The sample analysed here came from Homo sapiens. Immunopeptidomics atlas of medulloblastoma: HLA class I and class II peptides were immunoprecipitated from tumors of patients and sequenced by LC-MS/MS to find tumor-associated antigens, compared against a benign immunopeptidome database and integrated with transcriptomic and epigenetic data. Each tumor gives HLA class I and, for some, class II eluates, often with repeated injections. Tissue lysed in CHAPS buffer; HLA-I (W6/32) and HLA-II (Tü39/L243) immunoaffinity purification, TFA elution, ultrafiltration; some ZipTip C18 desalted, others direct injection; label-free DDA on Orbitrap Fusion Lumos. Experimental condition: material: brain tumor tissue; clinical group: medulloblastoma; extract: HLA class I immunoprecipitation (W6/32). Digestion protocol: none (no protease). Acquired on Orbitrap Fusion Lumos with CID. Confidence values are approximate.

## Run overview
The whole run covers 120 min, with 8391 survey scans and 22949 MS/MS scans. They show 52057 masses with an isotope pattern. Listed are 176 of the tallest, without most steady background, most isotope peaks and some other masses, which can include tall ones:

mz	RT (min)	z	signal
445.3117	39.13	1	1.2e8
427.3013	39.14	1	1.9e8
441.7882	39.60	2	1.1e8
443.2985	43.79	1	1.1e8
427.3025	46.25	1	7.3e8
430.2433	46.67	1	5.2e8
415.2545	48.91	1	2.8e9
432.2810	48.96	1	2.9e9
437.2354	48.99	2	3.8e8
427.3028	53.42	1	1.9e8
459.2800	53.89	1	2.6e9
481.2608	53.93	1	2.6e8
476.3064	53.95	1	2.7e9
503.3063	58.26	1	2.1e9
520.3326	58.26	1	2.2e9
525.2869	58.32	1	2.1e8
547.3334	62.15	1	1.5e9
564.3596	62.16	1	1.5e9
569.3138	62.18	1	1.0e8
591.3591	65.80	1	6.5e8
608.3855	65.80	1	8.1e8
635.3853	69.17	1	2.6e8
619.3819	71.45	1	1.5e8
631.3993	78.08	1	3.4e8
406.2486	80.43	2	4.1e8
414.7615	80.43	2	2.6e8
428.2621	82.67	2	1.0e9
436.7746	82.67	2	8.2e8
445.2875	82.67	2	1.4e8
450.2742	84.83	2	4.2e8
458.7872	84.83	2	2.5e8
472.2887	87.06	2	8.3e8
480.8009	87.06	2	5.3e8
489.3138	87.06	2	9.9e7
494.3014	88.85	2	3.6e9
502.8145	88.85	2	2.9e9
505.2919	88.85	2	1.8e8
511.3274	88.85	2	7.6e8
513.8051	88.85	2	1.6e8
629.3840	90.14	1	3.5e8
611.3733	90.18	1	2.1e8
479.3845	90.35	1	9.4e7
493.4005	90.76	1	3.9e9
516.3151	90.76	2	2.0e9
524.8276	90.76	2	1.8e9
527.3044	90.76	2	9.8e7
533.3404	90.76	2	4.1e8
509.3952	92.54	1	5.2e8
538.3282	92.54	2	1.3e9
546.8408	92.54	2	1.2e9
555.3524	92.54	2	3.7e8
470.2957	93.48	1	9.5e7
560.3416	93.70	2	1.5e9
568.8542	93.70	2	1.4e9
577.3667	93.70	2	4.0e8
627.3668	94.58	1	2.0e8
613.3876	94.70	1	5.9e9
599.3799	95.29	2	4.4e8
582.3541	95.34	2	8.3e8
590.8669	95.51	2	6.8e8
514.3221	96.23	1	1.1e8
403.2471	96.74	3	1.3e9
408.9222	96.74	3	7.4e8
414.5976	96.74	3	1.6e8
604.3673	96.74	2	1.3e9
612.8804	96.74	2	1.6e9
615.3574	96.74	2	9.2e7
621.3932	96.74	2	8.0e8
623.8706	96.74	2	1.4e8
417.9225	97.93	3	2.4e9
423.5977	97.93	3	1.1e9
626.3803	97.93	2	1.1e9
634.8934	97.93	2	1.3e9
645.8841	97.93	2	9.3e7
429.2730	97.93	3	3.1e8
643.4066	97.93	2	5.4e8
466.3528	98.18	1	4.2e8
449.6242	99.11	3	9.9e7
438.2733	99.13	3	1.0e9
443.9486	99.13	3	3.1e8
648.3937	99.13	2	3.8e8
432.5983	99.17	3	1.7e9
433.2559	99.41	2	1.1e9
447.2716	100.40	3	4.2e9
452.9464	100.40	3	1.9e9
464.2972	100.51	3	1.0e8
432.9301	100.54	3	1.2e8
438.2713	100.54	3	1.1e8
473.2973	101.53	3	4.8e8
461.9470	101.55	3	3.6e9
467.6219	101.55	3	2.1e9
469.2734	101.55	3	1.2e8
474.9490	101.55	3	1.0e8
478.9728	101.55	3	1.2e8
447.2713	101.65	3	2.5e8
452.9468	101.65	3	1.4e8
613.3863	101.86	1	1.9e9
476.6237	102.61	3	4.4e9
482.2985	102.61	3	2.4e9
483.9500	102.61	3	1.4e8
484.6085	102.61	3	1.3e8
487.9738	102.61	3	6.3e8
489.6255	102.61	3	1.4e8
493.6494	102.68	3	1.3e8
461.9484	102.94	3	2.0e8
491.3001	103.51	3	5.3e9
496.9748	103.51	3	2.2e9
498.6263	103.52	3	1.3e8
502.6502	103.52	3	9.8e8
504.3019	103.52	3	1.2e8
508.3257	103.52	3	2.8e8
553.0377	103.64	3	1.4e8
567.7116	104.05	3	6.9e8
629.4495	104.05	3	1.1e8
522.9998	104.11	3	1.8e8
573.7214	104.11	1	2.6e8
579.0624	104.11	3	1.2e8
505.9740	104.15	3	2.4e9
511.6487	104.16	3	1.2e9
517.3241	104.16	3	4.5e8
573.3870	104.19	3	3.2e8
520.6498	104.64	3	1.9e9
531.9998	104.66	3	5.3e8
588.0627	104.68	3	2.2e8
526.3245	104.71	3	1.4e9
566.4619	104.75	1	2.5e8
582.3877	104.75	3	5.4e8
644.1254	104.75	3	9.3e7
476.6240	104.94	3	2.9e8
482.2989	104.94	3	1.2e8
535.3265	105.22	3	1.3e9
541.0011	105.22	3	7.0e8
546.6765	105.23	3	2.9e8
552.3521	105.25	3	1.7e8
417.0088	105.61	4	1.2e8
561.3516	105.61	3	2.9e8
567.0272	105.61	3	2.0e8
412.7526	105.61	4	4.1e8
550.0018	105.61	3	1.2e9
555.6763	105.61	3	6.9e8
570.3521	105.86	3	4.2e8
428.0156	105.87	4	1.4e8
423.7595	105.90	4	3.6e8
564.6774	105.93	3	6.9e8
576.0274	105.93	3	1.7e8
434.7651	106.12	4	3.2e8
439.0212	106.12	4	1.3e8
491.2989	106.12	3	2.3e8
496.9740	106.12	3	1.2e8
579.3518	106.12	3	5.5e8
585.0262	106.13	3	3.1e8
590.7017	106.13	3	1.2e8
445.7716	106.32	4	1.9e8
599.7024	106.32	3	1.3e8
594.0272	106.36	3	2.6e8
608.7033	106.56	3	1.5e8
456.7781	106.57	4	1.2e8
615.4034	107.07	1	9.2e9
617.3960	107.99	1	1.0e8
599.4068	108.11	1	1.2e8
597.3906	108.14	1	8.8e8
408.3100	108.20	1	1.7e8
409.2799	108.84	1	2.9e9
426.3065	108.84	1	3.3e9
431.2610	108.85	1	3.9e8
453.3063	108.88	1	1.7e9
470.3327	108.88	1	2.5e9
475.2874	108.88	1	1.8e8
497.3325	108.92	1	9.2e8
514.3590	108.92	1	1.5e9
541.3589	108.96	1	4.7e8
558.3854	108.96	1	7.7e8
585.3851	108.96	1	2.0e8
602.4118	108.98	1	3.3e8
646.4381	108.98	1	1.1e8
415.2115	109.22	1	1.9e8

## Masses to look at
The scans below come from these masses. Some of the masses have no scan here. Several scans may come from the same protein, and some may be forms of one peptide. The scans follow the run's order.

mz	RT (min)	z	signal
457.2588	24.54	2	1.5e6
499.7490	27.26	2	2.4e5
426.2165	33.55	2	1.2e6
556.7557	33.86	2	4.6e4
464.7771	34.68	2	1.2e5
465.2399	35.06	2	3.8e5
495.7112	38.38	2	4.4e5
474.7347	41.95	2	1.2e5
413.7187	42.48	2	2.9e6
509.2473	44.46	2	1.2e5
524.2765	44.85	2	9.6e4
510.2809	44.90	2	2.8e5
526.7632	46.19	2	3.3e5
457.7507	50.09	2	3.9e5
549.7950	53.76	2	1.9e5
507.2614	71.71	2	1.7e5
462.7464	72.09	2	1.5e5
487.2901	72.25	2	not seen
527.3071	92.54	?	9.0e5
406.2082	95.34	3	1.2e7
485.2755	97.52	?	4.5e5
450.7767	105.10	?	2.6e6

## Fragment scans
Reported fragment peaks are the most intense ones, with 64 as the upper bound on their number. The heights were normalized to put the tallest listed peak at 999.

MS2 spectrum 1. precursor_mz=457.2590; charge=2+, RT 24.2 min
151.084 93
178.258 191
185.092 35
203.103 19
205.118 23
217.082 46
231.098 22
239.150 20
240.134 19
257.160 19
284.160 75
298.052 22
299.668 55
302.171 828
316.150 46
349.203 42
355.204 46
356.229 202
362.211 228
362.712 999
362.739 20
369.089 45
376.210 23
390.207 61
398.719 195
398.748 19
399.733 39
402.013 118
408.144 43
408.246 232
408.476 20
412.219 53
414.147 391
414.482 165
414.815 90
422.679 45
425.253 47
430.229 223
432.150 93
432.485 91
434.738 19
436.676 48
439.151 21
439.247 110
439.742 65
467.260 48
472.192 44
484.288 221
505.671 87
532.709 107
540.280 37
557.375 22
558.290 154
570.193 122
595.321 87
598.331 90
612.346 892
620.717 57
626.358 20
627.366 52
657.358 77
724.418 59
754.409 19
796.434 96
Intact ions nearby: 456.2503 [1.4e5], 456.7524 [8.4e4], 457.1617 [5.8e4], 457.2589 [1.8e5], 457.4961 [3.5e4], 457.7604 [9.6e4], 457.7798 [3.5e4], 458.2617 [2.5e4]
Ion assignments: 205.118: y2 +SV, 302.171: y3 +P, 430.229: y4 +Q, 558.290: y5 +Q, 657.358: y6 +V, 257.160: b2 +KQ, 356.229: b3 +V, 484.288: b4 +Q, 612.346: b5 +Q, 355.204: b6++ +P, 796.434: b7 +S, 398.719: b7++, 284.160: y3-H2O, 412.219: y4-H2O, 540.280: y5-H2O, 239.150: b2-H2O, 240.134: b2-NH3, 467.260: b4-NH3, 595.321: b5-NH3, 390.207: b7-NH3++, 185.092: int PS
Suggested sequence: KQVQQPSV
Est. probability: 0.99
Not ruled out: -

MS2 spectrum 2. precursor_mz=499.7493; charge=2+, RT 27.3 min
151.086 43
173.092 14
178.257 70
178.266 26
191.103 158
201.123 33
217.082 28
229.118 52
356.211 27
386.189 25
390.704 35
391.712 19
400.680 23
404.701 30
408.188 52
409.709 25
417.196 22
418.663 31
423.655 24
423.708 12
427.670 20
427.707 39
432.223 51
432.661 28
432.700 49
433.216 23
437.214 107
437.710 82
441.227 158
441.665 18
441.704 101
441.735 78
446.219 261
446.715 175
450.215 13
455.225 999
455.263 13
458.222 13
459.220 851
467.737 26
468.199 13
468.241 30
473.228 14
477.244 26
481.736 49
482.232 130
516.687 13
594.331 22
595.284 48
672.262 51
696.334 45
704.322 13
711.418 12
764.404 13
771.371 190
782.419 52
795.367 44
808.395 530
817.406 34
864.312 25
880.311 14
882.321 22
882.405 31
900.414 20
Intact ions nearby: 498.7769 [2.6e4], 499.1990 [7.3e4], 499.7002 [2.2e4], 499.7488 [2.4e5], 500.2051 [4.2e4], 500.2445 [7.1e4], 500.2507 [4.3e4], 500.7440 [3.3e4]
Ion assignments: 191.103: y2 +TA, 782.419: y7, 391.712: y7++, 217.082: b2 +SE, 458.222: b4 +QL, 595.284: b5 +H, 808.395: b7 +NV, 404.701: b7++, 455.225: b8++ +T, 173.092: y2-H2O, 764.404: y7-H2O, 446.219: b8-H2O++, 446.715: b8-NH3++, 201.123: int VT
Suggested sequence: SEQLHNVTA
Est. probability: 0.99
Not ruled out: -
Likely interfering peptide: VEYQM[Oxidation]KSV, charge 2, m/z 500.24; its peaks: 229.118: b2, 771.371: y6, 795.367: b6, 882.405: b7, 900.414: y7

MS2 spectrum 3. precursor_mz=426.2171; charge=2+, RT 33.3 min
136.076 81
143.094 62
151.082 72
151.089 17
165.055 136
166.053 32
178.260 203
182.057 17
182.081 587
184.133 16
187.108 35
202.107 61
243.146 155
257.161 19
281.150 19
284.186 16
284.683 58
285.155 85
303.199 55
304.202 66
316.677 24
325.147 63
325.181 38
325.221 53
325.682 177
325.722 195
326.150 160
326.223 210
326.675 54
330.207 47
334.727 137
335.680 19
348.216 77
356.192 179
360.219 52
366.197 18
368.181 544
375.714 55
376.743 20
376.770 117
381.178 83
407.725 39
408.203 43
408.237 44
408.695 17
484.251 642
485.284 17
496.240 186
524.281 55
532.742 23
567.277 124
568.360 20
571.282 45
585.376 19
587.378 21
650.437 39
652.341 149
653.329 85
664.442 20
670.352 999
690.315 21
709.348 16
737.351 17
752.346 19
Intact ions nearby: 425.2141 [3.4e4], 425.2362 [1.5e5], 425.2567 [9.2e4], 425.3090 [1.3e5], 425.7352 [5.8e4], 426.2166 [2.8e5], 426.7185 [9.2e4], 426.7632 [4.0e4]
Ion assignments: 182.081: y1 +Y, 281.150: y2 +V, 368.181: y3 +S, 496.240: y4 +Q, 567.277: y5 +A, 709.348: y7 +AA, 285.155: b4, 356.192: b5 +A, 484.251: b6 +Q, 571.282: b7 +S, 670.352: b8 +V, 652.341: b8-H2O, 653.329: b8-NH3, 257.161: a4, 187.108: int SV, 136.076: Y immonium
Suggested sequence: AAAAAQSVY
Est. probability: 0.99
Not ruled out: -

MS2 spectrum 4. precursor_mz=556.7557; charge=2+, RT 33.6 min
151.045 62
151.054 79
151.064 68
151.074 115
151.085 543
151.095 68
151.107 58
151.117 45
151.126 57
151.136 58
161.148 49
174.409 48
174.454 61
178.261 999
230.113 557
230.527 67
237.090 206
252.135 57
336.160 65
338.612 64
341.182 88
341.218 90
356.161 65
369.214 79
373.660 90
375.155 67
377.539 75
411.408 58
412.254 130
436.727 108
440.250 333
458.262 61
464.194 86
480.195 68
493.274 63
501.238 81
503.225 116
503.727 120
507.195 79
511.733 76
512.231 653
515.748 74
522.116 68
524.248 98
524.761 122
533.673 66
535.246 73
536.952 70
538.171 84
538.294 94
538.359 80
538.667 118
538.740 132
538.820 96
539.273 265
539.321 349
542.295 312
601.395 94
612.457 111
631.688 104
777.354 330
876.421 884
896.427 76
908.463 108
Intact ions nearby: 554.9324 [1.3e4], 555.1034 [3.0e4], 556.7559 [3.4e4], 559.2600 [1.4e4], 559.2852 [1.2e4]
Ion assignments: 237.090: y2 +M[Oxidation]A, 336.160: y3 +V, 896.427: y7, 501.238: b4, 777.354: b6 +EF, 876.421: b7 +V, 512.231: b8++ +M[Oxidation], 503.225: b8-H2O++, 503.727: b8-H2O++ iso1
Suggested sequence: SEQREFVM[Oxidation]A
Est. probability: 0.99
Not ruled out: -

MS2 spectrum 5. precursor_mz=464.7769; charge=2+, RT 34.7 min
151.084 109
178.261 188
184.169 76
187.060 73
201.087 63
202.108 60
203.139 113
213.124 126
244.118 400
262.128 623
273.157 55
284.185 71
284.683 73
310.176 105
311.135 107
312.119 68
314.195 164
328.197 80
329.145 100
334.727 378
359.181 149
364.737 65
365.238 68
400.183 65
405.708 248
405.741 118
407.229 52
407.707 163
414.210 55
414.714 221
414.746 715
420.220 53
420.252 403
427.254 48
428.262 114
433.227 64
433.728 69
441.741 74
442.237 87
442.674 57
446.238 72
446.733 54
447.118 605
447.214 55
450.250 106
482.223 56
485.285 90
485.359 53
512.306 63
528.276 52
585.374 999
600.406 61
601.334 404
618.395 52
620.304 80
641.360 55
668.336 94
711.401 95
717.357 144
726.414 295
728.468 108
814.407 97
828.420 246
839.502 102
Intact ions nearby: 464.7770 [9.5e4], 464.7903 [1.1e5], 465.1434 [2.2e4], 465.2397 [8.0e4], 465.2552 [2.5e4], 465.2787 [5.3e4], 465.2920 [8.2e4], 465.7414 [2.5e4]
Ion assignments: 203.139: y2 +LA, 600.406: y6, 728.468: y7 +Q, 364.737: y7++, 201.087: b2 +AE, 329.145: b3 +Q, 400.183: b4 +A, 528.276: b5 +K, 726.414: b7 +VV, 839.502: b8 +L, 420.252: b8++, 311.135: b3-H2O, 312.119: b3-NH3
Suggested sequence: AEQAKVVLA
Est. probability: 0.99
Not ruled out: -
Likely interfering peptide: QEAPPPPPP, charge 2, m/z 465.24; its peaks: 213.124: y2, 310.176: y3, 407.229: y4, 601.334: y6, 620.304: b6, 717.357: b7, 814.407: b8

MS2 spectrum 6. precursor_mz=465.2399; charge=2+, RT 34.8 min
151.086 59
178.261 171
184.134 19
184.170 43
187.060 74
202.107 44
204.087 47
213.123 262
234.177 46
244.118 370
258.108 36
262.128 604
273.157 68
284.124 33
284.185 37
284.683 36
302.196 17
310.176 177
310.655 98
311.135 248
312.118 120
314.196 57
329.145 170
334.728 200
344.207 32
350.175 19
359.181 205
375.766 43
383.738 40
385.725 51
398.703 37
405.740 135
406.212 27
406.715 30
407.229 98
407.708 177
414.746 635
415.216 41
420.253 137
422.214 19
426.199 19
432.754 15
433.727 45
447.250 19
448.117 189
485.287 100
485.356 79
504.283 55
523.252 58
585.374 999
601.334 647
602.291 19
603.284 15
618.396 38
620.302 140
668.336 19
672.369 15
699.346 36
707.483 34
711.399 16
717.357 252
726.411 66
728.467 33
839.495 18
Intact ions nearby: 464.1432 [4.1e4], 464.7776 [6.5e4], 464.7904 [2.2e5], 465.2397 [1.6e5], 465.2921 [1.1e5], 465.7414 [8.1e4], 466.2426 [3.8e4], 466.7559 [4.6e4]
Ion assignments: 213.123: y2 +PP, 310.176: y3 +P, 407.229: y4 +P, 504.283: y5 +P, 601.334: y6 +P, 672.369: y7 +A, 258.108: b2 +QE, 329.145: b3 +A, 426.199: b4 +P, 523.252: b5 +P, 620.302: b6 +P, 717.357: b7 +P, 311.135: b3-H2O, 312.118: b3-NH3, 602.291: b6-H2O, 699.346: b7-H2O
Suggested sequence: QEAPPPPPP
Est. probability: 0.99
Not ruled out: -

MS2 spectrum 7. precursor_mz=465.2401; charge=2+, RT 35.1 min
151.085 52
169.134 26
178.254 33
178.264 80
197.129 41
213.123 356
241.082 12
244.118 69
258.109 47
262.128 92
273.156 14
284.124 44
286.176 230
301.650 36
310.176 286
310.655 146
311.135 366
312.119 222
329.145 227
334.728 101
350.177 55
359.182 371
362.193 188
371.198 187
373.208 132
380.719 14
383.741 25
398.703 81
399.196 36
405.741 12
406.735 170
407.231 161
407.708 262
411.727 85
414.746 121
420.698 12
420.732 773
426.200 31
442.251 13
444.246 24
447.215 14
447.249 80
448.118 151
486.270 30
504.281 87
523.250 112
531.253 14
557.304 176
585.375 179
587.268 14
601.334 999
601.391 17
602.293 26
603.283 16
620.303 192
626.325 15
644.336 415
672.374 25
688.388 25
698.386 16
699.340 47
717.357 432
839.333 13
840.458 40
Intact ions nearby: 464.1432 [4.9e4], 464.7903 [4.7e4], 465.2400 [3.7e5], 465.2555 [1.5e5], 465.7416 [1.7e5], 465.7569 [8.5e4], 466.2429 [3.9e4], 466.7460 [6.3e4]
The same precursor as scan 6 and at about the same time. Recurring here: that scan's b6, b7, y2, y3, y4, y5, y6 and y7.
Ion assignments: 213.123: y2 +PP, 310.176: y3 +P, 407.231: y4 +P, 504.281: y5 +P, 601.334: y6 +P, 672.374: y7 +A, 258.109: b2 +QE, 329.145: b3 +A, 426.200: b4 +P, 523.250: b5 +P, 620.303: b6 +P, 717.357: b7 +P, 241.082: b2-NH3, 311.135: b3-H2O, 312.119: b3-NH3, 602.293: b6-H2O, 603.283: b6-NH3, 699.340: b7-H2O, 486.270: int PPPPP
Suggested sequence: QEAPPPPPP
Est. probability: 0.99
Not ruled out: -

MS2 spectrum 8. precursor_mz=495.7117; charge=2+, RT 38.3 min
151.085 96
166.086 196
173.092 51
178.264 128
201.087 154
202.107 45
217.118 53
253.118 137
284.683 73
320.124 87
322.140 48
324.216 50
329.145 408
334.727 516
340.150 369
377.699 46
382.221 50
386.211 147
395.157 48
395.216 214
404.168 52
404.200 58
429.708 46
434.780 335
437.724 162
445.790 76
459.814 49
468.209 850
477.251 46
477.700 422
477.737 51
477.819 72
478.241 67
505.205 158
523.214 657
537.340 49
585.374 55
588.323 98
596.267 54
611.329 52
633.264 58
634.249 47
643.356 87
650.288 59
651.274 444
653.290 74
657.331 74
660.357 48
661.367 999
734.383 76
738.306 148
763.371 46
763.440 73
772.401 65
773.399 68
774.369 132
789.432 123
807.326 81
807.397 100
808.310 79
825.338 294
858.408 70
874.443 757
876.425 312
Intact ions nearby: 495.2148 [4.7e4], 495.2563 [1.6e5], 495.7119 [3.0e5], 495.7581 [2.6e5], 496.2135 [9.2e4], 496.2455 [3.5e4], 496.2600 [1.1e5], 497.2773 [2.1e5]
Ion assignments: 166.086: y1 +F, 253.118: y2 +S, 340.150: y3 +S, 468.209: y4 +Q, 596.267: y5 +Q, 653.290: y6 +G, 395.157: b4, 523.214: b5 +Q, 651.274: b6 +Q, 738.306: b7 +S, 825.338: b8 +S, 322.140: y3-H2O, 320.124: b3-H2O, 505.205: b5-H2O, 633.264: b6-H2O, 634.249: b6-NH3, 807.326: b8-H2O, 808.310: b8-NH3
Suggested sequence: SSYGQQSSF
Est. probability: 0.99
Not ruled out: -
Likely interfering peptide: AEQPPHLTP, charge 2, m/z 495.25; its peaks: 201.087: b2, 217.118: y2, 329.145: b3, 661.367: y6, 773.399: b7, 874.443: b8

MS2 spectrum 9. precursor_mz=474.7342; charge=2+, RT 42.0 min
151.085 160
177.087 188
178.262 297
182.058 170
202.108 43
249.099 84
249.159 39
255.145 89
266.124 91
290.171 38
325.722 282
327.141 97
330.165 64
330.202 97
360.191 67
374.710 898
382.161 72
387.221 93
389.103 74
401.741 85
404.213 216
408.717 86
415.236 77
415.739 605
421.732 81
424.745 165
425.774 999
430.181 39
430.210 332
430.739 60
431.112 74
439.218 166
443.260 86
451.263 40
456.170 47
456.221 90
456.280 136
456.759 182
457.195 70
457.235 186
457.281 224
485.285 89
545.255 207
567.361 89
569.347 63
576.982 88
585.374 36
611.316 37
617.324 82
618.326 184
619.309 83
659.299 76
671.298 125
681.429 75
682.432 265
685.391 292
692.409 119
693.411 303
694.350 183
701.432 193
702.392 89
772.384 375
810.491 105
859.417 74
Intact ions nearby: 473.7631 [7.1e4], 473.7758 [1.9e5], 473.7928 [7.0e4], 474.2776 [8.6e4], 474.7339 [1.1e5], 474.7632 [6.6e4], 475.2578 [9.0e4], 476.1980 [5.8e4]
Ion assignments: 177.087: y2 +SA, 290.171: y3 +I, 404.213: y4 +N, 619.309: y6 +SQ, 330.165: b3 +SEL, 545.255: b5 +SQ, 659.299: b6 +N, 772.384: b7 +I, 859.417: b8 +S
Suggested sequence: SELSQNISA
Est. probability: 0.90
Not ruled out: -

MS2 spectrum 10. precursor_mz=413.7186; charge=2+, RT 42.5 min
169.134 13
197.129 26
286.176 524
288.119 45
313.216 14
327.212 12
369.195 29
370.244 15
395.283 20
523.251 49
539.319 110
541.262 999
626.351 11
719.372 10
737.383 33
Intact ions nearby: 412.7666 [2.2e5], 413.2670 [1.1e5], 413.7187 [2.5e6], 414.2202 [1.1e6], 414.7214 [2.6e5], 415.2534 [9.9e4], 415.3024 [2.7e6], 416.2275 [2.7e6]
Ion assignments: 286.176: y3 +PVA, 539.319: y6 +PGV, 626.351: y7 +S, 288.119: b3 +AES, 541.262: b6 +PGV, 737.383: b8 +PV, 523.251: b6-H2O, 719.372: b8-H2O, 169.134: int VP-CO, 197.129: int VP
Suggested sequence: AESPGVPVA
Est. probability: 0.99
Not ruled out: -

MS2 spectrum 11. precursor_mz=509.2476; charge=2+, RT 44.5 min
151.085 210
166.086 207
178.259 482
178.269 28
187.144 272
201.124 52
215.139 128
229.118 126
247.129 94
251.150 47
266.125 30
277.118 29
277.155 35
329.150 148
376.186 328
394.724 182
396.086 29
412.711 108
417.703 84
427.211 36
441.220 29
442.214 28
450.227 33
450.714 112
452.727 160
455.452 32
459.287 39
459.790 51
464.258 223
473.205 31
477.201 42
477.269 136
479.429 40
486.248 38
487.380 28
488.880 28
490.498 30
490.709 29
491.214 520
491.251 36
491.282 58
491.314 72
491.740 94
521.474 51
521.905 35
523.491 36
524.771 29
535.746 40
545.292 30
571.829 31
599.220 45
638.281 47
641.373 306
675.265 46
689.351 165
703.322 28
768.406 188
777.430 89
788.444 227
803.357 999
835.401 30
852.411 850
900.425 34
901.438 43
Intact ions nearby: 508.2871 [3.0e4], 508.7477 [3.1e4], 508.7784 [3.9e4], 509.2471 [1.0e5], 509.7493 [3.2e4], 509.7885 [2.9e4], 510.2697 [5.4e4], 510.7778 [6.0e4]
Ion assignments: 166.086: y1 +F, 329.150: y2 +Y, 473.205: y4 +GS, 675.265: y6 +DS, 803.357: y7 +K, 215.139: b2 +TL, 545.292: b5 +KDS, 689.351: b7 +GS, 852.411: b8 +Y, 417.703: b8-H2O++, 187.144: a2
Suggested sequence: TLKDSGSYF
Est. probability: 0.99
Not ruled out: -

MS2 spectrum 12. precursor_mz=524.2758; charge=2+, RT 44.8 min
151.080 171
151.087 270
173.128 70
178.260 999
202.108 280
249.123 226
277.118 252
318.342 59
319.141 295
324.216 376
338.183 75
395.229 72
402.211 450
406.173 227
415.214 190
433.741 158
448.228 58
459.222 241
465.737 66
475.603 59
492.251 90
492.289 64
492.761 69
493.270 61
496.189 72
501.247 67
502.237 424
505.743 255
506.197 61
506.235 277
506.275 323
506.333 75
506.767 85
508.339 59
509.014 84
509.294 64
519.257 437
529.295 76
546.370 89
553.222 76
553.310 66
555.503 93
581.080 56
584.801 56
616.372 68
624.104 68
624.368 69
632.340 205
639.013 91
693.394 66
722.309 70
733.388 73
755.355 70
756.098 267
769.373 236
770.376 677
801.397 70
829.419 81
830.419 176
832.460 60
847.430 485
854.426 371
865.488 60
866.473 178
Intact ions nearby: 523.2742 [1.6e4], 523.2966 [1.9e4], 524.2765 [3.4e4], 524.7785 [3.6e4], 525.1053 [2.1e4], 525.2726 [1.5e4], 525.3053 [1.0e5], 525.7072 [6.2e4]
Ion assignments: 319.141: y2 +HY, 406.173: y3 +S, 519.257: y4 +I, 632.340: y5 +I, 733.388: y6 +T, 847.430: y7 +N, 529.295: b5, 866.473: b8 +ISH, 433.741: b8++, 501.247: y4-H2O, 829.419: y7-H2O, 415.214: y7-H2O++, 465.737: y8-H2O++, 624.368: b6-H2O, 173.128: a2, 338.183: int ISH
Suggested sequence: VTNTIISHY
Est. probability: 0.99
Not ruled out: -

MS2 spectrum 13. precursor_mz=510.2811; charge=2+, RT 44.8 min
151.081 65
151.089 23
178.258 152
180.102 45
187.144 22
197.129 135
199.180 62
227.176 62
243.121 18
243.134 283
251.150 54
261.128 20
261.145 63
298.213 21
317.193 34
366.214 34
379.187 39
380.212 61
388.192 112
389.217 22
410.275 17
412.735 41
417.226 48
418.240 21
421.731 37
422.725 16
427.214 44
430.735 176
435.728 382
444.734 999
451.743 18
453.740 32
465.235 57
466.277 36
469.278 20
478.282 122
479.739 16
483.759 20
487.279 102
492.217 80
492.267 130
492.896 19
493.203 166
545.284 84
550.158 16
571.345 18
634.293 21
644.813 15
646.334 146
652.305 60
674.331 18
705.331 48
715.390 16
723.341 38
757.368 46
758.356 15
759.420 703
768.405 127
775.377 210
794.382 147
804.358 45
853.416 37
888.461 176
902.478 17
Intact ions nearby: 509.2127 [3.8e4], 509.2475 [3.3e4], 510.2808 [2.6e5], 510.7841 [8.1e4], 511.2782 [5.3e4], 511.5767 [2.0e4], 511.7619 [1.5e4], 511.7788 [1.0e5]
Ion assignments: 261.145: y2 +EL, 453.740: y7++, 261.128: b2 +IM[Oxidation], 417.226: b3 +R, 545.284: b4 +Q, 646.334: b5 +T, 759.420: b6 +L, 380.212: b6++, 888.461: b7 +E, 444.734: b7++, 243.134: y2-H2O, 197.129: b2-CH4SO, 435.728: b7-H2O++, 478.282: parent-CH4SO++
Suggested sequence: IM[Oxidation]RQTLEL
Est. probability: 0.50
Not ruled out: IM[Oxidation]RQTLEI, 0.50
The sequence fits with Ile and with Leu.

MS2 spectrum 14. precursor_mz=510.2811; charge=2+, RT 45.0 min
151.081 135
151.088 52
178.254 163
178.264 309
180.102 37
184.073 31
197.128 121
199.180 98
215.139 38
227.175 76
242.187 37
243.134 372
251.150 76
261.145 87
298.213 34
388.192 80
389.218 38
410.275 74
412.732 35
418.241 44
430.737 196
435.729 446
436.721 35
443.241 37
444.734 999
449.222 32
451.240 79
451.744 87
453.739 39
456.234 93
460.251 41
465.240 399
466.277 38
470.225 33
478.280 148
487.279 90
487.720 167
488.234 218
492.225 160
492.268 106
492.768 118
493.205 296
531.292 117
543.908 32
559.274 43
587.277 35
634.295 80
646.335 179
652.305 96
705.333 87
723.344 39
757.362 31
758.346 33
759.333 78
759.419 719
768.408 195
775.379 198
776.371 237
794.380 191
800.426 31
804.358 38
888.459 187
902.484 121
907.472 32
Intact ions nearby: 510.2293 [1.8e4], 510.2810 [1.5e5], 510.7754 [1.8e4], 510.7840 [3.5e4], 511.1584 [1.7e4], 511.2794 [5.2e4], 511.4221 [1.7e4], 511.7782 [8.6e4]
Ion assignments: 261.145: y2 +EL, 453.739: y7++, 646.335: b5, 759.419: b6 +L, 888.459: b7 +E, 444.734: b7++, 243.134: y2-H2O, 197.128: b2-CH4SO, 435.729: b7-H2O++, 478.280: parent-CH4SO++
Suggested sequence: IM[Oxidation]RQTLEL
Est. probability: 0.45
Not ruled out: IM[Oxidation]RQTLEI, 0.45
The sequence fits with Ile and with Leu.

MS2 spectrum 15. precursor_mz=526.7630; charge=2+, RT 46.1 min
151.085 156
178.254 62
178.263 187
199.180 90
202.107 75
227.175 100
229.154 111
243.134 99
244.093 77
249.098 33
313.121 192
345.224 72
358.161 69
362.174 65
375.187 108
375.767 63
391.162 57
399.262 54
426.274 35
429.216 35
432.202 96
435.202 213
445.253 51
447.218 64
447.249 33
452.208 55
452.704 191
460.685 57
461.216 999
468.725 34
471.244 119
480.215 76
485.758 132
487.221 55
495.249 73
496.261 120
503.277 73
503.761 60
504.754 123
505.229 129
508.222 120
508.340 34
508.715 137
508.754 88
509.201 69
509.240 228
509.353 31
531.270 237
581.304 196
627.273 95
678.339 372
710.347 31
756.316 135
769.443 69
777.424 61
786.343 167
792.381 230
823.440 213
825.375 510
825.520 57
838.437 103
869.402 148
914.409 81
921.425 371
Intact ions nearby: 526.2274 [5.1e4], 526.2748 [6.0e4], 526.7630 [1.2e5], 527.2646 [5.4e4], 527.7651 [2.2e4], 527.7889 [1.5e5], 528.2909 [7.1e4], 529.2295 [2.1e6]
Ion assignments: 375.187: y3 +NEI, 432.202: b3 +RQM[Oxidation], 531.270: b4 +V, 678.339: b5 +F, 792.381: b6 +N, 921.425: b7 +E, 461.216: b7++, 243.134: y2-H2O, 358.161: y3-NH3, 505.229: y4-NH3, 452.208: b7-H2O++, 452.704: b7-NH3++, 503.277: a4, 391.162: int FNE, 508.222: int M[Oxidation]VFN
Suggested sequence: RQM[Oxidation]VFNEI
Est. probability: 0.99
Not ruled out: -

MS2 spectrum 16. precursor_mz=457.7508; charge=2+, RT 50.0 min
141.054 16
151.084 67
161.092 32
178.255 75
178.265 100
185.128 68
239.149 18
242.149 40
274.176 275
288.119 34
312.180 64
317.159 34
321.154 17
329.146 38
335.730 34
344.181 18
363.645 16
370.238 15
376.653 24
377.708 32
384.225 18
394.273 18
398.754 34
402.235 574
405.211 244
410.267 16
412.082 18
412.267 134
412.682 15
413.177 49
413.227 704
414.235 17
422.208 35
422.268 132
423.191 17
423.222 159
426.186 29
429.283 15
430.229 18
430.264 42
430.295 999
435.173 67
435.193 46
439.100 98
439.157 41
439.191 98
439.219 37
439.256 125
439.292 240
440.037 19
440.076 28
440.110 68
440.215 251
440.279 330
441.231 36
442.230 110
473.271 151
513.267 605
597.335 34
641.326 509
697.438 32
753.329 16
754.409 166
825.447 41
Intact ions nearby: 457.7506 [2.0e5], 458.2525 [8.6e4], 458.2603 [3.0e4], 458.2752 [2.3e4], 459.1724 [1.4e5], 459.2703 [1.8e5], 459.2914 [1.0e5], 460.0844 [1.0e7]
Ion assignments: 161.092: y2 +AA, 274.176: y3 +I, 402.235: y4 +Q, 473.271: y5 +A, 329.146: b3 +AEQ, 442.230: b4 +L, 513.267: b5 +A, 641.326: b6 +Q, 754.409: b7 +I, 825.447: b8 +A, 384.225: y4-H2O, 414.235: a4
Suggested sequence: AEQLAQIAA
Est. probability: 0.95
Not ruled out: -

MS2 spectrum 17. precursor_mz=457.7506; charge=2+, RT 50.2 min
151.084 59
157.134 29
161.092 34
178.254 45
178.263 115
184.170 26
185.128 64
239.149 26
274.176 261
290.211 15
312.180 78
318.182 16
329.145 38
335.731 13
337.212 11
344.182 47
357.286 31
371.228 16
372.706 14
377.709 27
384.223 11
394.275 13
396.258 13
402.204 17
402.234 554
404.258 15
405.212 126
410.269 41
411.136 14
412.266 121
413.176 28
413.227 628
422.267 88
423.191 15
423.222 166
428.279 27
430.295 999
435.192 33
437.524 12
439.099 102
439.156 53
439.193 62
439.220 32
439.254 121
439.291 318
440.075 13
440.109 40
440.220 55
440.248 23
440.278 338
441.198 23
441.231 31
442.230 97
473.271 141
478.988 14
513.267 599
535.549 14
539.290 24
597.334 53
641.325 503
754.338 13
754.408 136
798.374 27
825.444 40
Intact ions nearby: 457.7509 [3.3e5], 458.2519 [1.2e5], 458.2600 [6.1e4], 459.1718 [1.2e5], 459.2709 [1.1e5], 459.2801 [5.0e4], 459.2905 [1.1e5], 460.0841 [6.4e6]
The same precursor as scan 16 and at about the same time. Shared peaks include that scan's b5, b6, b7, b8, y2, y3, y4 and y5.
Ion assignments: 161.092: y2 +AA, 274.176: y3 +I, 402.234: y4 +Q, 473.271: y5 +A, 329.145: b3 +AEQ, 442.230: b4 +L, 513.267: b5 +A, 641.325: b6 +Q, 754.408: b7 +I, 825.444: b8 +A, 384.223: y4-H2O
Suggested sequence: AEQLAQIAA
Est. probability: 0.95
Not ruled out: -

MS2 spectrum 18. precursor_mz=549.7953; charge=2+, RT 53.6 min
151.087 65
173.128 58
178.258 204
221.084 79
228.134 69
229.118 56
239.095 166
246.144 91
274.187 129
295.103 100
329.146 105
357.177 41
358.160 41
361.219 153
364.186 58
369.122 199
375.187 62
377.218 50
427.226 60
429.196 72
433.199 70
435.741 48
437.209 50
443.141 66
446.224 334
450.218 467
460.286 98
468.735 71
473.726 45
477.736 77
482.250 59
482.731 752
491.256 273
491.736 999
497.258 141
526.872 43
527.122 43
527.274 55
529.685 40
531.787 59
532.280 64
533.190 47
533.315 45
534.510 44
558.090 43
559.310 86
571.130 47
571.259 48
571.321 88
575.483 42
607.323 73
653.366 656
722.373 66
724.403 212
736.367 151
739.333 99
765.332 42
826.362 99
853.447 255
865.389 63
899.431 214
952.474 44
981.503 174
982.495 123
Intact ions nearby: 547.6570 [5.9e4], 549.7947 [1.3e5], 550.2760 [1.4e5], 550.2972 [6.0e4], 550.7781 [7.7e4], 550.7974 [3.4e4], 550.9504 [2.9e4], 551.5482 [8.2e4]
Ion assignments: 246.144: y2 +QV, 375.187: y3 +E, 446.224: y4 +A, 559.310: y5 +I, 722.373: y6 +Y, 377.218: b3 +KTF, 653.366: b5 +YI, 724.403: b6 +A, 853.447: b7 +E, 427.226: b7++, 981.503: b8 +Q, 491.256: b8++, 228.134: y2-H2O, 229.118: y2-NH3, 357.177: y3-H2O, 358.160: y3-NH3, 429.196: y4-NH3, 952.474: y8-H2O, 482.250: b8-H2O++, 329.146: int AEQ
Suggested sequence: KTFYIAEQV
Est. probability: 0.99
Not ruled out: -
Likely interfering peptide: SLYEM[Oxidation]VSRV, charge 2, m/z 550.28; its peaks: 274.187: y2, 361.219: y3, 364.186: b3, 460.286: y4, 607.323: y5, 736.367: y6, 739.333: b6, 826.362: b7, 899.431: y7

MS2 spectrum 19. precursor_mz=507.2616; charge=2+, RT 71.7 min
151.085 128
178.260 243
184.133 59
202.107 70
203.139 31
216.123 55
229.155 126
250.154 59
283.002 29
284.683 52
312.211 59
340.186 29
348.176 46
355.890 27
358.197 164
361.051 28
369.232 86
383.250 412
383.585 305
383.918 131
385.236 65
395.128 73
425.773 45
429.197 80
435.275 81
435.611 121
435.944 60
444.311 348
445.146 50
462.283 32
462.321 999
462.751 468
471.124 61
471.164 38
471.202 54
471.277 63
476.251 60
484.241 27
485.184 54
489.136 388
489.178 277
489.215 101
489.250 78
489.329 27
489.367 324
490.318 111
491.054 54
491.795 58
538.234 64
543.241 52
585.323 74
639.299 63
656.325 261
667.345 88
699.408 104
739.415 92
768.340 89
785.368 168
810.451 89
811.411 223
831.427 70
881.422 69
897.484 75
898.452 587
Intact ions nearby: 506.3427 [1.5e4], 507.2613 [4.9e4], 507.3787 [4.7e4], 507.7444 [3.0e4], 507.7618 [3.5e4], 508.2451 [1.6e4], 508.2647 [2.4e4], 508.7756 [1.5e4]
Ion assignments: 229.155: y2 +LP, 358.197: y3 +E, 471.277: y4 +I, 585.323: y5 +N, 429.197: b4, 543.241: b5 +N, 656.325: b6 +I, 785.368: b7 +E, 898.452: b8 +L, 340.186: y3-H2O, 639.299: b6-NH3, 768.340: b7-NH3, 881.422: b8-NH3
Suggested sequence: GEIENIELP
Est. probability: 0.98
Not ruled out: -

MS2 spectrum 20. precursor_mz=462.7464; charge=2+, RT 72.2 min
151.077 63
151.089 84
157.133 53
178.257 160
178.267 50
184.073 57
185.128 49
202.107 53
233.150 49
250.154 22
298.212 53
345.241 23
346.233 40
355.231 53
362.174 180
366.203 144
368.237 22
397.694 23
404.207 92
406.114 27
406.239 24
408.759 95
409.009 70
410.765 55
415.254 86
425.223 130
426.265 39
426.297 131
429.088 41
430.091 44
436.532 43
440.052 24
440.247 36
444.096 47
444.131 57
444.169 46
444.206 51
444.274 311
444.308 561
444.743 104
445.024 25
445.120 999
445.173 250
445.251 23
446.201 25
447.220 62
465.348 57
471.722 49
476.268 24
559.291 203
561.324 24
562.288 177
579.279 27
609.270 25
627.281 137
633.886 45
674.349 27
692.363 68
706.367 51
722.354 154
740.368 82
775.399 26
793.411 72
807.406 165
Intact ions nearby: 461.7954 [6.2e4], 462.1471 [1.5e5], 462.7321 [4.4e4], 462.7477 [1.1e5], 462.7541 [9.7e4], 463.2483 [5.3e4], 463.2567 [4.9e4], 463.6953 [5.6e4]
Ion assignments: 366.203: y3 +FTV, 627.281: y6 +GGM[Oxidation], 740.368: y7 +I, 185.128: b2 +AI, 298.212: b3 +I, 355.231: b4 +G, 559.291: b6 +GM[Oxidation], 706.367: b7 +F, 807.406: b8 +T, 609.270: y6-H2O, 722.354: y7-H2O, 157.133: a2
Suggested sequence: AIIGGM[Oxidation]FTV
Est. probability: 0.99
Not ruled out: -
Likely interfering peptide: SLYGGTITI, charge 2, m/z 462.76; its peaks: 233.150: y2, 346.233: y3, 561.324: y6, 579.279: b6, 692.363: b7, 793.411: b8

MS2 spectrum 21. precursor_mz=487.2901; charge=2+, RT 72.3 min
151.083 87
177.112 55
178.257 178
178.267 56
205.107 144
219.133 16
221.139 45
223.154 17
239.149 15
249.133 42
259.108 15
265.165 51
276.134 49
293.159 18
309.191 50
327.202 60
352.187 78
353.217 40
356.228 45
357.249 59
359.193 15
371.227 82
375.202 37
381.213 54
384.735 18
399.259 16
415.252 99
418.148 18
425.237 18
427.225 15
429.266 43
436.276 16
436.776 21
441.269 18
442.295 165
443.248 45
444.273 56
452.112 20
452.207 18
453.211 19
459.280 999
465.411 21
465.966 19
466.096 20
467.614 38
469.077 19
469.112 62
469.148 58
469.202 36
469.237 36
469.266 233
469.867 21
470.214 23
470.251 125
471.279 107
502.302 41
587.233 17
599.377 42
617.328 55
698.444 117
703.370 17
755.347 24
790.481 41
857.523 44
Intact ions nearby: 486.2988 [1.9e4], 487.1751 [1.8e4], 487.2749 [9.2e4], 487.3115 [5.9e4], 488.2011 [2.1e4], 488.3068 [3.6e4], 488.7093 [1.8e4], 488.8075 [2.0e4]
Ion assignments: 357.249: y3 +PKI, 599.377: y5 +EI, 698.444: y6 +V, 276.134: b2 +FQ, 375.202: b3 +V, 617.328: b5 +EI, 259.108: b2-NH3
Suggested sequence: FQVEIPKI
Est. probability: 0.30
Not ruled out: -

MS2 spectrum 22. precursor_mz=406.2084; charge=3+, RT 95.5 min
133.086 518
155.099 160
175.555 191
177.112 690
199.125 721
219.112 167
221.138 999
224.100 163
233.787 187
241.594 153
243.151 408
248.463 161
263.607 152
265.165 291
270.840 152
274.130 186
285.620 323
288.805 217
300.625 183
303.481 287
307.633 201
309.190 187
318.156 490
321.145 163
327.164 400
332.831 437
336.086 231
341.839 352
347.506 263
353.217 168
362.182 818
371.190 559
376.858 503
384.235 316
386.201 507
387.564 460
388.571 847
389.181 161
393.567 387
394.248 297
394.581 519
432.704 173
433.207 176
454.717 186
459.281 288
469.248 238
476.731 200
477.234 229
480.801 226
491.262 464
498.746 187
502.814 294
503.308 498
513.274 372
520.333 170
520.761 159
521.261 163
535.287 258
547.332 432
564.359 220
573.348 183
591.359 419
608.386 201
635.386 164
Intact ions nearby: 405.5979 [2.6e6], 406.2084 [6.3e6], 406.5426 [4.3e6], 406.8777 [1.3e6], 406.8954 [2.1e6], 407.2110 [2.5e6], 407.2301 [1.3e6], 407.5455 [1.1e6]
Ion assignments: nothing assigned
Suggested sequence: no confident match

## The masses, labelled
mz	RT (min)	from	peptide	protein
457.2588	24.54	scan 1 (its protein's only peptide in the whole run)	KQVQQPSV	WTAP (rests on one peptide)
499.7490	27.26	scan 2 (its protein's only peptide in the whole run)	SEQLHNVTA	VCPIP1 (rests on one peptide)
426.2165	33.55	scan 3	AAAAAQSVY	GPX1
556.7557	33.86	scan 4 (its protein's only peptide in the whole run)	SEQREFVM[Oxidation]A	ARHGAP18 (rests on one peptide)
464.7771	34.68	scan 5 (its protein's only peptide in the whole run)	AEQAKVVLA	C12orf57 (rests on one peptide)
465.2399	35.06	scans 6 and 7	QEAPPPPPP	ZFR
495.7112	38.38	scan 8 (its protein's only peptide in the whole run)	SSYGQQSSF	EWSR1 (rests on one peptide)
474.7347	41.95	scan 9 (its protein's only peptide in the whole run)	SELSQNISA	WDR11 (rests on one peptide)
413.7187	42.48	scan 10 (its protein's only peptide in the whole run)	AESPGVPVA	XYLT2 (rests on one peptide)
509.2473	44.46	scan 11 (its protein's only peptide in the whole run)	TLKDSGSYF	FCGR3A (or a close relative) (rests on one peptide)
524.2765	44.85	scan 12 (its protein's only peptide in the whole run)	VTNTIISHY	NOP2 (rests on one peptide)
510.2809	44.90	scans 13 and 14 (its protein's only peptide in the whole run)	IM[Oxidation]RQTLEL (I or L uncertain)	UBQLN1 (or a close relative) (rests on one peptide)
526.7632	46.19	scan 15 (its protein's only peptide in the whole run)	RQM[Oxidation]VFNEI	PUM2 (rests on one peptide)
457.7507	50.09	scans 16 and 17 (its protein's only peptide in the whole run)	AEQLAQIAA	ARHGDIA (rests on one peptide)
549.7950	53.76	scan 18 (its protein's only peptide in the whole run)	KTFYIAEQV	OSBPL8 (rests on one peptide)
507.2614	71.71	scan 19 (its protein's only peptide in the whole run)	GEIENIELP	HNRNPDL (rests on one peptide)
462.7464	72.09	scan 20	AIIGGM[Oxidation]FTV	ERGIC3
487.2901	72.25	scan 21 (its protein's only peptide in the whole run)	FQVEIPKI (only a guess)	AGO3, if the peptide is right (rests on one peptide)
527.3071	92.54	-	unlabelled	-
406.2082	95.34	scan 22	probably an ethoxylated polymer, in a series with steps of C2H4O	-
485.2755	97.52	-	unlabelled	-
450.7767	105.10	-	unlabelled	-